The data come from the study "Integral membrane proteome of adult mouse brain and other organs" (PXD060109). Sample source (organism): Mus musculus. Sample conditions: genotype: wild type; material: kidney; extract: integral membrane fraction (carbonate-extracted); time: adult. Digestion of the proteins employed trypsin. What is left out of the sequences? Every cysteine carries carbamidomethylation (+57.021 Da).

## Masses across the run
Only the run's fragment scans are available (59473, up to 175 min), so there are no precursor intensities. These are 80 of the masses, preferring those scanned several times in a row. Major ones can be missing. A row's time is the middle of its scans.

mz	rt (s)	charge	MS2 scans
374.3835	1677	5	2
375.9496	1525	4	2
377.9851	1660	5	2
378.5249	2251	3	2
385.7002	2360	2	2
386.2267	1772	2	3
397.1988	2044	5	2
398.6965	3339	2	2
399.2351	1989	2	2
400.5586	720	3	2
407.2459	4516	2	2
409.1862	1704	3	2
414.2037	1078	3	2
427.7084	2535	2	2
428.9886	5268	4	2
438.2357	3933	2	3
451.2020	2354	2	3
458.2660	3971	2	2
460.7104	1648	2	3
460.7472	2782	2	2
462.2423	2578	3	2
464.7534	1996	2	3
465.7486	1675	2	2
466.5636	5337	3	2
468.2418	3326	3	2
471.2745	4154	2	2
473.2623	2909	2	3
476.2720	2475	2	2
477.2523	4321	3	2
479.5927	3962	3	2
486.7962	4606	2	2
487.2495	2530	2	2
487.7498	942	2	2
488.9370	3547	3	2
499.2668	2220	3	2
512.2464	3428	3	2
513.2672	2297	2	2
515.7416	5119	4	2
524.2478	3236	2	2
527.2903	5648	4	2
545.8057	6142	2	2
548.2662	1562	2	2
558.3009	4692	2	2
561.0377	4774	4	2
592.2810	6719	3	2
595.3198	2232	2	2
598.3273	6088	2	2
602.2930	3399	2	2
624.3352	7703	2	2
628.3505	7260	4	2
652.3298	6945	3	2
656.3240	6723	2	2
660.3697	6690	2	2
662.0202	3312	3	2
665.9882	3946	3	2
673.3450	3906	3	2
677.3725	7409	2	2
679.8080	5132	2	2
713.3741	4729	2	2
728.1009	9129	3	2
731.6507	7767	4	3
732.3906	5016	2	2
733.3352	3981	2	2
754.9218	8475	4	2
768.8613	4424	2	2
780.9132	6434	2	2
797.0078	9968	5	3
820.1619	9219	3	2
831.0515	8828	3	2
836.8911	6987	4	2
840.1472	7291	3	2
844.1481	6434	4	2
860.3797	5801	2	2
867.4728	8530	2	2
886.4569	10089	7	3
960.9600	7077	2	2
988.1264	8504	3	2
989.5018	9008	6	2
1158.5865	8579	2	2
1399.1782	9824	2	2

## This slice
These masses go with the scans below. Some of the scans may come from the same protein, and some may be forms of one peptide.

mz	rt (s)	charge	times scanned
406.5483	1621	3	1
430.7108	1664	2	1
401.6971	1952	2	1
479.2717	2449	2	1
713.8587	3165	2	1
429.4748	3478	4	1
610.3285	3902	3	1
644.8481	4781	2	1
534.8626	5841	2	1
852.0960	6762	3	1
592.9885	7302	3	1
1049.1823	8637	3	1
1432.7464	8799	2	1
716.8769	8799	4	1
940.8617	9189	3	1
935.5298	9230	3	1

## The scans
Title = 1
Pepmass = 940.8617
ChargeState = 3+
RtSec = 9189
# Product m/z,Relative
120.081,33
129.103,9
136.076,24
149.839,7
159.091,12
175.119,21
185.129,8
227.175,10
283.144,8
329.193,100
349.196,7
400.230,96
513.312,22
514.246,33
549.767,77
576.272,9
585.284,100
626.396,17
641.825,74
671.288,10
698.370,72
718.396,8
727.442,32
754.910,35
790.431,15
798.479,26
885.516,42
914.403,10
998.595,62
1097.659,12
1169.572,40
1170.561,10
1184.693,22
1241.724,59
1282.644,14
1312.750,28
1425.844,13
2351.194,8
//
Fragment annotation:
175.119	y_1 +R
329.193	y_3 +PG
400.230	y_4 +A
513.312	y_5 +L
626.396	y_6 +L
727.442	y_7 +T
798.479	y_8 +A
885.516	y_9 +S
998.595	y_10 +L
1097.659	y_11 +V
1184.693	y_12 +S
1241.724	y_13 +G
1312.750	y_14 +A
1425.844	y_15 +L
914.403	b_11
1169.572	b_14 +LAA
1282.644	b_15 +L
671.288	b_8-18
185.129	int. AL
227.175	int. LL
ID: EAVGGM[Oxidation]GAGPALAALLLAGSVLSATLLAPGR 98%
Protein: Heparan-alpha-glucosaminide N-acetyltransferase (Hgsnat, Q3UDW8)

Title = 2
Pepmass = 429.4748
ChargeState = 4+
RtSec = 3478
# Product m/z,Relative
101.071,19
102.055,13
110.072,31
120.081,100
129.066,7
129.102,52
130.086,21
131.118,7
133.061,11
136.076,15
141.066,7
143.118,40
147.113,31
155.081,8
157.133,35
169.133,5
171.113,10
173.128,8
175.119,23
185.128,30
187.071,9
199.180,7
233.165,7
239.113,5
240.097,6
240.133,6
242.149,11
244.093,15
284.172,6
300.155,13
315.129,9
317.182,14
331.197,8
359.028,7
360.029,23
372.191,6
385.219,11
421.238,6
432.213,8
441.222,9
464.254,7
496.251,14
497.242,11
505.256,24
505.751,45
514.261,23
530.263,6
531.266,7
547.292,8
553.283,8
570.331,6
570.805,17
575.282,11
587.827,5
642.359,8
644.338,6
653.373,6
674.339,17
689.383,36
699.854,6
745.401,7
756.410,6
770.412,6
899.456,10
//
Fragment annotation:
147.113	y_1 +K
284.172	y_2 +H
385.219	y_3 +T
514.261	y_4 +E
642.359	y_5 +K
770.412	y_6 +Q
899.456	y_7 +E
570.805	y_9^2+ +LQ
644.338	y_10^2+ +F
185.128	b_2 +LA
300.155	b_3 +D
575.282	b_5 +QF
129.102	y_1-18
130.086	y_1-17
496.251	y_4-18
505.256	y_8-18^2+
505.751	y_8-17^2+
699.854	y_11-17^2+
157.133	a_2
187.071	int. AD
239.113	int. TH
242.149	int. LQ
244.093	int. DQ
315.129	int. ADQ
101.071	immonium Q
102.055	immonium E
110.072	immonium H
120.081	immonium F
ID: LADQFLQEQKETHK 99%
Protein: Protein GOLM2 (Golm2, Q6P2L7)

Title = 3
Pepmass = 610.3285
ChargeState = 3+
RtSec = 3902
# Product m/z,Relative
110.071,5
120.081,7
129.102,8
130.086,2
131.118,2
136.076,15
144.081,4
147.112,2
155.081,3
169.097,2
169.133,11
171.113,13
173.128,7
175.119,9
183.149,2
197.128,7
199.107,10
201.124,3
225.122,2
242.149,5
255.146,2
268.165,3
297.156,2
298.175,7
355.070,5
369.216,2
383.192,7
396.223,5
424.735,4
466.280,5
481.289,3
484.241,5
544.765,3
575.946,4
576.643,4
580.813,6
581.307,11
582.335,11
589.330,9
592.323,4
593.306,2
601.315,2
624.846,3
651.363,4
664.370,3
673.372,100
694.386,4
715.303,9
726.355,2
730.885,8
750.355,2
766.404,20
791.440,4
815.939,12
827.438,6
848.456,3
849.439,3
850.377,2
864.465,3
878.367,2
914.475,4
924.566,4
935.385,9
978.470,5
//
Fragment annotation:
175.119	y_1 +R
827.438	y_7
589.330	y_10^2+ +PPR
624.846	y_11^2+ +A
673.372	y_12^2+ +P
730.885	y_13^2+ +D
766.404	y_14^2+ +A
815.939	y_15^2+ +V
864.465	y_16^2+ +P
576.643	y_16^3+
199.107	b_2 +TP
298.175	b_3 +V
369.216	b_4 +A
484.241	b_5 +D
255.146	y_2-17
580.813	y_10-17^2+
664.370	y_12-18^2+
171.113	a_2
169.097	int. PA
169.133	int. PV-28
197.128	int. PV
268.165	int. PVA
383.192	int. PVAD
136.076	immonium Y
ID: TPVADPAPPRPPPYTPR 99%
Protein: DnaJ homolog subfamily C member 30, mitochondrial (Dnajc30, P59041)

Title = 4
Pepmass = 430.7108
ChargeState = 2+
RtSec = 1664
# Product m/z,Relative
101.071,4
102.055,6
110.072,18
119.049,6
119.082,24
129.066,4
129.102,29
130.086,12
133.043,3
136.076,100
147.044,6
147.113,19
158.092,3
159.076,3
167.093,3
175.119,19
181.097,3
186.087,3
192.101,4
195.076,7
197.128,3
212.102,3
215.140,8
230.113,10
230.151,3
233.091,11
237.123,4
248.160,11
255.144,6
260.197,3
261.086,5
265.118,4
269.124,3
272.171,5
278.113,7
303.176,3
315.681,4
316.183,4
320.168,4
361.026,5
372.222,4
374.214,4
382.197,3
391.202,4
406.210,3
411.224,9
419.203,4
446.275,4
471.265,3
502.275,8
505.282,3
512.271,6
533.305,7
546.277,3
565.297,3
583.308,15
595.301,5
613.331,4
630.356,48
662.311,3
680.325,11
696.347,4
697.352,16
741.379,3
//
Fragment annotation:
147.113	y_1 +K
248.160	y_2 +T
411.224	y_3 +Y
512.271	y_4 +T
583.308	y_5 +A
697.352	y_6 +N
278.113	b_2 +YN
129.102	y_1-18
130.086	y_1-17
230.151	y_2-18
565.297	y_5-18
680.325	y_6-17
261.086	b_2-17
136.076	immonium Y
ID: YNATYTK 99%
Protein: 1-acyl-sn-glycerol-3-phosphate acyltransferase epsilon (Agpat5, Q9D1E8)

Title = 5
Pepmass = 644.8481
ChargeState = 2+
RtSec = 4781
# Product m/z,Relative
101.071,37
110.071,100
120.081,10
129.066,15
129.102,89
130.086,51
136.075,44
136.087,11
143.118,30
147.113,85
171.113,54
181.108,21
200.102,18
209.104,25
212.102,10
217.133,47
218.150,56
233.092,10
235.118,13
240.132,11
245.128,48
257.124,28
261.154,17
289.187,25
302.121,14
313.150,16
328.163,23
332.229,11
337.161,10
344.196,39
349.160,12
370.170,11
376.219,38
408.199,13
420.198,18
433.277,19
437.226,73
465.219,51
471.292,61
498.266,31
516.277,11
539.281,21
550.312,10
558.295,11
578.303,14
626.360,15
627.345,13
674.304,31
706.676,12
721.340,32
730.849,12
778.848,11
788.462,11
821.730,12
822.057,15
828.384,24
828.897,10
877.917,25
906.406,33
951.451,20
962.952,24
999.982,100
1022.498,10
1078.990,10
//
Fragment annotation:
147.113	y_1 +K
261.154	y_2 +N
471.292	y_4 +PI
788.462	y_7 +GFI
516.277	y_9^2+ +NE
129.102	y_1-18
130.086	y_1-17
240.132	b_3-18
120.081	immonium F
ID: VSANEGFIPINK 90%
Protein: Heparan-alpha-glucosaminide N-acetyltransferase (Hgsnat, Q3UDW8)
Another precursor seems to contribute: LGAQAHPFVVDCSQREEIYSAAK [z=4] - b_2 171.113, y_2 218.150, y_3 289.187, y_4 376.219, y_5 539.281, b_6 578.303

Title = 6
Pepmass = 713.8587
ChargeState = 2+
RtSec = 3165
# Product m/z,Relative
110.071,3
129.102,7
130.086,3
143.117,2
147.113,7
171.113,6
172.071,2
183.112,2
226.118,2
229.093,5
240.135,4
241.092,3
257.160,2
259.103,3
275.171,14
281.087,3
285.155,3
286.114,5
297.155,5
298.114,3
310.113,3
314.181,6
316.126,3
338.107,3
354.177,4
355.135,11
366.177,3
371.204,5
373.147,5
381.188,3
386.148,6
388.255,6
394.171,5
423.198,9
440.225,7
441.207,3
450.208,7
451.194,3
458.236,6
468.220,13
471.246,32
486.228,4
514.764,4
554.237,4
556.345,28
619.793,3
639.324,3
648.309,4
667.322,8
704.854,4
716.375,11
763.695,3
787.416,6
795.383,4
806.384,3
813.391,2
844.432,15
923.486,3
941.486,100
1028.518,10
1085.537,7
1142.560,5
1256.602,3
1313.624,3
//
Fragment annotation:
941.486	y_8
471.246	y_8^2+
1028.518	y_9 +S
514.764	y_9^2+
1085.537	y_10 +G
486.228	b_7
381.188	b_6-18
468.220	b_7-18
423.198	b_10-17^2+
458.236	a_7
704.854	precursor-18^2+
285.155	int. GAGV
ID: GGAGVGSM[Oxidation]TKIYGGR 55%
Protein: Small ribosomal subunit protein eS19 (Rps19, Q9CZX8), if the peptide is right

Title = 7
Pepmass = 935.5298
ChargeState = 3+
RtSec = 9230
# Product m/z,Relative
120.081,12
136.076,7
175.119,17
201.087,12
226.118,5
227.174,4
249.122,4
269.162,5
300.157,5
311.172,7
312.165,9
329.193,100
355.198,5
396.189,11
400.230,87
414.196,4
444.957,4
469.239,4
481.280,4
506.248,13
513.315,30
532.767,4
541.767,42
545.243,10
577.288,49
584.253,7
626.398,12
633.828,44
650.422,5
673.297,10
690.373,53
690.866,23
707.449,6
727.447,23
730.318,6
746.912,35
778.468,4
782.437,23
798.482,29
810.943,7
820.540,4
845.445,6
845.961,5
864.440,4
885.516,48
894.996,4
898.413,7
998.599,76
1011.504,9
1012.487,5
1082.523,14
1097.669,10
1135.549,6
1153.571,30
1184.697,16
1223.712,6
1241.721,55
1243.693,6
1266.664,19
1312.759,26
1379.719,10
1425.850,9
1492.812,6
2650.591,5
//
Against scan 1, the neutral mass is about 16.00 Da lighter. Shared peaks include that scan's y_8, y_9, y_10, y_11, y_12, y_13, y_14 and y_15. Shifted by that mass: that scan's b_11 to 898.413, b_14 to 1153.571, b_15 to 1266.664.
Fragment annotation:
175.119	y_1 +R
329.193	y_3 +PG
400.230	y_4 +A
513.315	y_5 +L
626.398	y_6 +L
727.447	y_7 +T
798.482	y_8 +A
885.516	y_9 +S
998.599	y_10 +L
1097.669	y_11 +V
1184.697	y_12 +S
1241.721	y_13 +G
1312.759	y_14 +A
1425.850	y_15 +L
201.087	b_2 +EA
300.157	b_3 +V
414.196	b_5 +GG
545.243	b_6 +M
673.297	b_8 +GA
730.318	b_9 +G
898.413	b_11 +PA
1011.504	b_12 +L
1082.523	b_13 +A
1153.571	b_14 +A
1266.664	b_15 +L
1379.719	b_16 +L
1492.812	b_17 +L
312.165	y_3-17
1223.712	y_13-18
396.189	b_5-18
584.253	b_7-18
1135.549	b_14-18
226.118	int. AGP
227.174	int. LL
ID: EAVGGMGAGPALAALLLAGSVLSATLLAPGR 95%
Protein: Heparan-alpha-glucosaminide N-acetyltransferase (Hgsnat, Q3UDW8)

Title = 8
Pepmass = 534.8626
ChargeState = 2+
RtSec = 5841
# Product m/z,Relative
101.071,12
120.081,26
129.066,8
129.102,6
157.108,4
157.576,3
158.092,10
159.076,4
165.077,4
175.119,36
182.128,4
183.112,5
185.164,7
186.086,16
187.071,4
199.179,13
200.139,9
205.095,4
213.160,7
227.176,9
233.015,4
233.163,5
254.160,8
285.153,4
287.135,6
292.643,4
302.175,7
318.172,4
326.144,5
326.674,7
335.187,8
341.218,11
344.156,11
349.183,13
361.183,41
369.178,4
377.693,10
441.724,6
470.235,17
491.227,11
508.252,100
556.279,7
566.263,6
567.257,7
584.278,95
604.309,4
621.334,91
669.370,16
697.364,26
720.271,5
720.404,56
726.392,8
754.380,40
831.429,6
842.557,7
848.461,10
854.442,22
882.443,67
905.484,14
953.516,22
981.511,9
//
Fragment annotation: no assignments
ID: no reliable match

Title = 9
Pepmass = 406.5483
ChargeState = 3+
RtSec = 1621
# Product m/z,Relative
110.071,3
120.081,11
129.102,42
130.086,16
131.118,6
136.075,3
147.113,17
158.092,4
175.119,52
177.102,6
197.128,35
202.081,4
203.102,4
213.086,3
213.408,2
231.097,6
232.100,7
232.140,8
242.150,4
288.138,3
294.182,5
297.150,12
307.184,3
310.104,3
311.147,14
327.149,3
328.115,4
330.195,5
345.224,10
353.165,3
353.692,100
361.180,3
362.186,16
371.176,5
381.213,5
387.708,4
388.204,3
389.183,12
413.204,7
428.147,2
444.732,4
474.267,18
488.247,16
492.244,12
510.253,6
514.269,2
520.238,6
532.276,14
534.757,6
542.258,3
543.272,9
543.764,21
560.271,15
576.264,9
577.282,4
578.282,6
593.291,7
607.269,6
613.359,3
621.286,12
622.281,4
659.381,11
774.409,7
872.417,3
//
Fragment annotation:
175.119	y_1 +R
232.140	y_2 +G
345.224	y_3 +L
474.267	y_4 +E
659.381	y_6 +GK
330.195	y_6^2+
774.409	y_7 +D
387.708	y_7^2+
444.732	y_8^2+ +N
488.247	y_9^2+ +S
242.150	b_2 +IQ
872.417	b_8
158.092	y_1-17
543.272	y_10-18^2+
543.764	y_10-17^2+
ID: IQSNDGKELGR at M+1 99%
Protein: Protein GOLM2 (Golm2, Q6P2L7)

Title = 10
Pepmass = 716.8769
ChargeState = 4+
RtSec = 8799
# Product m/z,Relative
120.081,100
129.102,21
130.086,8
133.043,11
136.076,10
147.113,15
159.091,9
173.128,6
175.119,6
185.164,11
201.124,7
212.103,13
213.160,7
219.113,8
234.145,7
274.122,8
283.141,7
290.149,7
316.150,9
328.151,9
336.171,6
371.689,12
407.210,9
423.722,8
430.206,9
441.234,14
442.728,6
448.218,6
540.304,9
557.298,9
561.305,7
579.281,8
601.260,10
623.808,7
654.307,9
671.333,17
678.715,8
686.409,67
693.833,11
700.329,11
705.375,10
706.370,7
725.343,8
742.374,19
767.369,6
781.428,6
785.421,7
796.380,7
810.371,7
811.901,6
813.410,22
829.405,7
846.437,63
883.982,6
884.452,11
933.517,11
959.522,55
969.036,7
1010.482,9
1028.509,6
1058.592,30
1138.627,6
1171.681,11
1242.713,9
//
Fragment annotation:
147.113	y_1 +K
686.409	y_6
846.437	y_7 +C
423.722	y_7^2+
959.522	y_8 +L
1058.592	y_9 +V
1171.681	y_10 +L
1242.713	y_11 +A
201.124	b_2 +LS
316.150	b_3 +D
557.298	b_5 +LQ
671.333	b_6 +N
742.374	b_7 +A
813.410	b_8 +A
884.452	b_9 +A
1028.509	b_11 +GS
129.102	y_1-18
130.086	y_1-17
829.405	y_7-17
654.307	b_6-17
725.343	b_7-17
796.380	b_8-17
1010.482	b_11-18
173.128	a_2
785.421	a_8
185.164	int. LV-28
213.160	int. LV
219.113	int. FA
274.122	int. LC
290.149	int. AFA
328.151	int. PTE
441.234	int. PTEL
540.304	int. PTELV
120.081	immonium F
133.043	immonium C(cam)
ID: LSDLQNAAAGSFASAFAALVLCPTELVK 99%
Protein: Mitochondrial ornithine transporter 1 (Slc25a15, Q9WVD5)

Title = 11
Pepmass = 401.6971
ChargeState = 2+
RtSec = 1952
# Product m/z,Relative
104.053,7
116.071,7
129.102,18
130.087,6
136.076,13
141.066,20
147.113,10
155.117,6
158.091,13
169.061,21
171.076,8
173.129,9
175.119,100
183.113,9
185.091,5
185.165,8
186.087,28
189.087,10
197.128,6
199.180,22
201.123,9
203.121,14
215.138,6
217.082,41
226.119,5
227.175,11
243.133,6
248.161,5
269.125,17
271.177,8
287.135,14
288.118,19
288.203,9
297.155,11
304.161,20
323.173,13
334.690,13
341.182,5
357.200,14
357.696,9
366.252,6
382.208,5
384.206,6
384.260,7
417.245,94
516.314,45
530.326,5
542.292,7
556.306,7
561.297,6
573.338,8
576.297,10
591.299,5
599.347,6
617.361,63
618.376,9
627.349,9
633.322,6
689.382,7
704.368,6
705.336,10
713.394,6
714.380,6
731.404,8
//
Fragment annotation: no assignments
ID: unknown

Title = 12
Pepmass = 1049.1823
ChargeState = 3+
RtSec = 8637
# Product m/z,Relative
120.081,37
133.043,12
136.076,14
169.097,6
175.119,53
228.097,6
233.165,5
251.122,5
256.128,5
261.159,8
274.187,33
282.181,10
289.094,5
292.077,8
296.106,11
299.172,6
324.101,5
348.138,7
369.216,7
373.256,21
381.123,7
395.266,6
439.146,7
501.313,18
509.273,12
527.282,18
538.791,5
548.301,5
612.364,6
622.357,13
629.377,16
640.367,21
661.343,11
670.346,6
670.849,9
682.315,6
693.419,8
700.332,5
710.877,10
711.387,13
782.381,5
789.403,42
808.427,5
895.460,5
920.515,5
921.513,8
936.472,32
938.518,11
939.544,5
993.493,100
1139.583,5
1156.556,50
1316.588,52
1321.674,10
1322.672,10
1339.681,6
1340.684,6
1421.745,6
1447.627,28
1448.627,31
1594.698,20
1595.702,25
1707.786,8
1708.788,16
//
Fragment annotation:
175.119	y_1 +R
274.187	y_2 +V
373.256	y_3 +V
501.313	y_4 +Q
629.377	y_5 +Q
789.403	y_6 +C
936.472	y_7 +F
993.493	y_8 +G
1156.556	y_9 +Y
1316.588	y_10 +C
1447.627	y_11 +M
1594.698	y_12 +F
1707.786	y_13 +L
527.282	b_6
640.367	b_7 +I
1339.681	b_14
228.097	b_3-18
509.273	b_6-18
622.357	b_7-18
808.427	b_9-17
920.515	b_10-18
1321.674	b_14-18
169.097	int. PA
233.165	int. LF-28
256.128	int. SPA
261.159	int. LF
282.181	int. PAL
289.094	int. CQ
292.077	int. MC
296.106	int. CY-28
299.172	int. IAN
324.101	int. CY
369.216	int. SPAL
381.123	int. CYG
395.266	int. PALI
439.146	int. FMC
120.081	immonium F
133.043	immonium C(cam)
136.076	immonium Y
1322.672	b_14-18 M+1
1340.684	b_14 M+1
1448.627	y_11 M+1
1595.702	y_12 M+1
1708.788	y_13 M+1
ID: GTSPALIANIAENSVLFMCYGFCQQVVR 99%
Protein: Mitochondrial ornithine transporter 1 (Slc25a15, Q9WVD5)

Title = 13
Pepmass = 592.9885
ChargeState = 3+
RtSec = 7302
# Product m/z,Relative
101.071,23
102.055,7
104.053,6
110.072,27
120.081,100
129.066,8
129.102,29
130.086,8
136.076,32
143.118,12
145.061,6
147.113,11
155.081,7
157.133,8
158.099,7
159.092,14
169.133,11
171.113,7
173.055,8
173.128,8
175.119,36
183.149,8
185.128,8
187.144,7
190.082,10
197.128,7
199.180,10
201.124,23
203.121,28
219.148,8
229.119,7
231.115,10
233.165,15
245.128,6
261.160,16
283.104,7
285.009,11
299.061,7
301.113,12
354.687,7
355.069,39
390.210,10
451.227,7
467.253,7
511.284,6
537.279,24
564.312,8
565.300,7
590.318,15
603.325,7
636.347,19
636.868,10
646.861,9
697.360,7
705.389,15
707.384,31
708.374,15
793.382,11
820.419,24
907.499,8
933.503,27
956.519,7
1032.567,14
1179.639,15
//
Fragment annotation:
175.119	y_1 +R
705.389	y_6
820.419	y_7 +D
933.503	y_8 +I
467.253	y_8^2+
1032.567	y_9 +V
1179.639	y_10 +F
590.318	y_10^2+
646.861	y_11^2+ +I
173.055	b_2 +DG
301.113	b_3 +Q
283.104	b_3-18
145.061	a_2
101.071	immonium Q
120.081	immonium F
ID: DGQAIIFVIDSSDKLR 99%
Protein: ADP-ribosylation factor-like protein 6 (Arl6, O88848)

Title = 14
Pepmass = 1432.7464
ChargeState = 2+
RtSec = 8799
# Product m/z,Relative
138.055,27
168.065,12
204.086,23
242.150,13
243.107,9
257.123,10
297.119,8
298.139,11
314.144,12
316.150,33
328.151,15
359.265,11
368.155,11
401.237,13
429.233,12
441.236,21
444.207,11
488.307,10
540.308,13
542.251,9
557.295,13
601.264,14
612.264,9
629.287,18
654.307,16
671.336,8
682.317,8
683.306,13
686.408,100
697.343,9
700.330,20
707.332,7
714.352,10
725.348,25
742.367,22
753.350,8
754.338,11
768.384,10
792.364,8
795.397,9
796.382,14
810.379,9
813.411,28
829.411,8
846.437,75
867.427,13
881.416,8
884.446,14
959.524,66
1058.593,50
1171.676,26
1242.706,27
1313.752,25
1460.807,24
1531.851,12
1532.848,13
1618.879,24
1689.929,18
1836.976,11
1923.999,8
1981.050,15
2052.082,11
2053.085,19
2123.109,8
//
The same neutral mass as scan 10, at another charge and at about the same time. The peaks in common include that scan's b_8, b_9, y_6, y_7, y_8, y_9, y_10 and y_11.
Fragment annotation:
359.265	y_3 +LVK
488.307	y_4 +E
686.408	y_6 +PT
846.437	y_7 +C
959.524	y_8 +L
1058.593	y_9 +V
1171.676	y_10 +L
1242.706	y_11 +A
1313.752	y_12 +A
1460.807	y_13 +F
1531.851	y_14 +A
1618.879	y_15 +S
1689.929	y_16 +A
1836.976	y_17 +F
1923.999	y_18 +S
1981.050	y_19 +G
2052.082	y_20 +A
2123.109	y_21 +A
316.150	b_3 +LSD
429.233	b_4 +L
557.295	b_5 +Q
671.336	b_6 +N
742.367	b_7 +A
813.411	b_8 +A
884.446	b_9 +A
829.411	y_7-17
298.139	b_3-18
654.307	b_6-17
725.348	b_7-17
795.397	b_8-18
796.382	b_8-17
867.427	b_9-17
401.237	a_4
242.150	int. LQ
243.107	int. QN
257.123	int. NAA
314.144	int. QNA
328.151	int. PTE
441.236	int. PTEL
444.207	int. SDLQ
1532.848	y_14 M+1
2053.085	y_20 M+1
ID: LSDLQNAAAGSFASAFAALVLCPTELVK 99%
Protein: Mitochondrial ornithine transporter 1 (Slc25a15, Q9WVD5)

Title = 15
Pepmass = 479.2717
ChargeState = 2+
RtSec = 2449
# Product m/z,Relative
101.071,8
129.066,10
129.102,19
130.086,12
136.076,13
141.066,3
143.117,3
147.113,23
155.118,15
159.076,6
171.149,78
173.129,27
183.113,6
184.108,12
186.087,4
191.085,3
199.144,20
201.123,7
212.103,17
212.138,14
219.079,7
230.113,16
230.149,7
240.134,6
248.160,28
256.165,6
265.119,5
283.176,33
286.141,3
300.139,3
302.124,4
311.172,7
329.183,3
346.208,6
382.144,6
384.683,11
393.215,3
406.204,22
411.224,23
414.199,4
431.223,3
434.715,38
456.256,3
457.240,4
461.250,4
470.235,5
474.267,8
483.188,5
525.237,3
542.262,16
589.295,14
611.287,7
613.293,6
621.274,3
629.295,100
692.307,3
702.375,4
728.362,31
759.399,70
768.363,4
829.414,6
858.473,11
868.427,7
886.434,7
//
Fragment annotation:
147.113	y_1 +K
346.208	y_3 +QA
474.267	y_4 +Q
589.295	y_5 +D
702.375	y_6 +L
759.399	y_7 +G
858.473	y_8 +V
199.144	b_2 +VV
256.165	b_3 +G
129.102	y_1-18
130.086	y_1-17
201.123	y_2-17
329.183	y_3-17
456.256	y_4-18
457.240	y_4-17
171.149	a_2
286.141	int. GLD
414.199	int. GLDQ
101.071	immonium Q
ID: VVGLDQQAK 99%
Protein: Mitochondrial ornithine transporter 1 (Slc25a15, Q9WVD5)
Another precursor seems to contribute: AGTVSMYTK [z=2] - b_2 129.066, b_3 230.113, y_2 248.160, y_3 411.224, y_4 542.262, y_5 629.295, y_6 728.362, y_7 829.414, y_8 886.434

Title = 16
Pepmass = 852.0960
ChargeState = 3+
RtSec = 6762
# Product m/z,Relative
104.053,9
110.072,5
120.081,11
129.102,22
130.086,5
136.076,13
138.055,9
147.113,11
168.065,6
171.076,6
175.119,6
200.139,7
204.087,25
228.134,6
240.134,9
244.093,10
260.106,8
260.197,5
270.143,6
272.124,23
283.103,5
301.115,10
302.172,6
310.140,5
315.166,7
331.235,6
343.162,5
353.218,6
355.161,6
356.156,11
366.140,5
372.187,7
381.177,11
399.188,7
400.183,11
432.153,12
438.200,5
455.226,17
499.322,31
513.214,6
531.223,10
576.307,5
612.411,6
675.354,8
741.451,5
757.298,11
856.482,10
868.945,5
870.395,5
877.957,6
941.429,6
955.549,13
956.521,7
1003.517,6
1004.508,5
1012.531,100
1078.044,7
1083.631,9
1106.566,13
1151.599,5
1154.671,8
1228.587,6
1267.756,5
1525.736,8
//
Fragment annotation:
147.113	y_1 +K
260.197	y_2 +L
331.235	y_3 +A
499.322	y_5 +PA
612.411	y_6 +L
741.451	y_7 +E
856.482	y_8 +D
955.549	y_9 +V
1083.631	y_10 +K
1154.671	y_11 +A
1267.756	y_12 +L
877.957	y_16^2+
1012.531	y_19^2+ +P[Oxidation]GV
1078.044	y_20^2+ +M
1106.566	y_21^2+ +G
272.124	b_3 +VGD
343.162	b_4 +A
400.183	b_5 +G
531.223	b_6 +M
130.086	y_1-17
868.945	y_16-18^2+
1003.517	y_19-18^2+
513.214	b_6-18
129.102	a_2
315.166	a_4
372.187	a_5
171.076	int. P[Oxidation]G
200.139	int. AK
240.134	int. PAA
244.093	int. EN
260.106	int. AGM
270.143	int. P[Oxidation]GV
301.115	int. GDAG
353.218	int. LPAA
399.188	int. P[Oxidation]GVE
104.053	immonium M
ID: VGDAGMP[Oxidation]GVEENDLAKVDELPAALK 95%
Protein: Protein GOLM2 (Golm2, Q6P2L7)

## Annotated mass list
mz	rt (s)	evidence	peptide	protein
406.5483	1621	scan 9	IQSNDGKELGR at M+1	Golm2
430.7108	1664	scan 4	YNATYTK	Agpat5
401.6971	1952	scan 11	unlabelled	-
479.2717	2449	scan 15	VVGLDQQAK	Slc25a15
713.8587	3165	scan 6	GGAGVGSM[Oxidation]TKIYGGR (uncertain)	Rps19, if the peptide is right
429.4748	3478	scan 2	LADQFLQEQKETHK	Golm2
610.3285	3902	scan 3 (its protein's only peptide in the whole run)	TPVADPAPPRPPPYTPR	Dnajc30 (rests on one peptide)
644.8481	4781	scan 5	VSANEGFIPINK	Hgsnat
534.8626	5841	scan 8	unlabelled	-
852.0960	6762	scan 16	VGDAGMP[Oxidation]GVEENDLAKVDELPAALK	Golm2
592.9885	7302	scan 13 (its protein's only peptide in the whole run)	DGQAIIFVIDSSDKLR	Arl6 (rests on one peptide)
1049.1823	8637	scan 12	GTSPALIANIAENSVLFMCYGFCQQVVR	Slc25a15
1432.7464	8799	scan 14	LSDLQNAAAGSFASAFAALVLCPTELVK	Slc25a15
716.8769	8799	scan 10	LSDLQNAAAGSFASAFAALVLCPTELVK	Slc25a15
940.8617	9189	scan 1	EAVGGM[Oxidation]GAGPALAALLLAGSVLSATLLAPGR	Hgsnat
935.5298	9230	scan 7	EAVGGMGAGPALAALLLAGSVLSATLLAPGR	Hgsnat

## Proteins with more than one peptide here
- Scans 1, 5 and 7: 2 peptides of Heparan-alpha-glucosaminide N-acetyltransferase (Hgsnat, Q3UDW8). These scans cover residues 28-58 and 545-556 of its 656 residues.
- Scans 2, 9 and 16: 3 peptides of Protein GOLM2 (Golm2, Q6P2L7). These scans cover residues 183-207 and 245-269 of its 435 residues.
- Scans 10, 12, 14 and 15: 3 peptides of Mitochondrial ornithine transporter 1 (Slc25a15, Q9WVD5). These scans cover residues 66-93 and 95-131 of its 301 residues.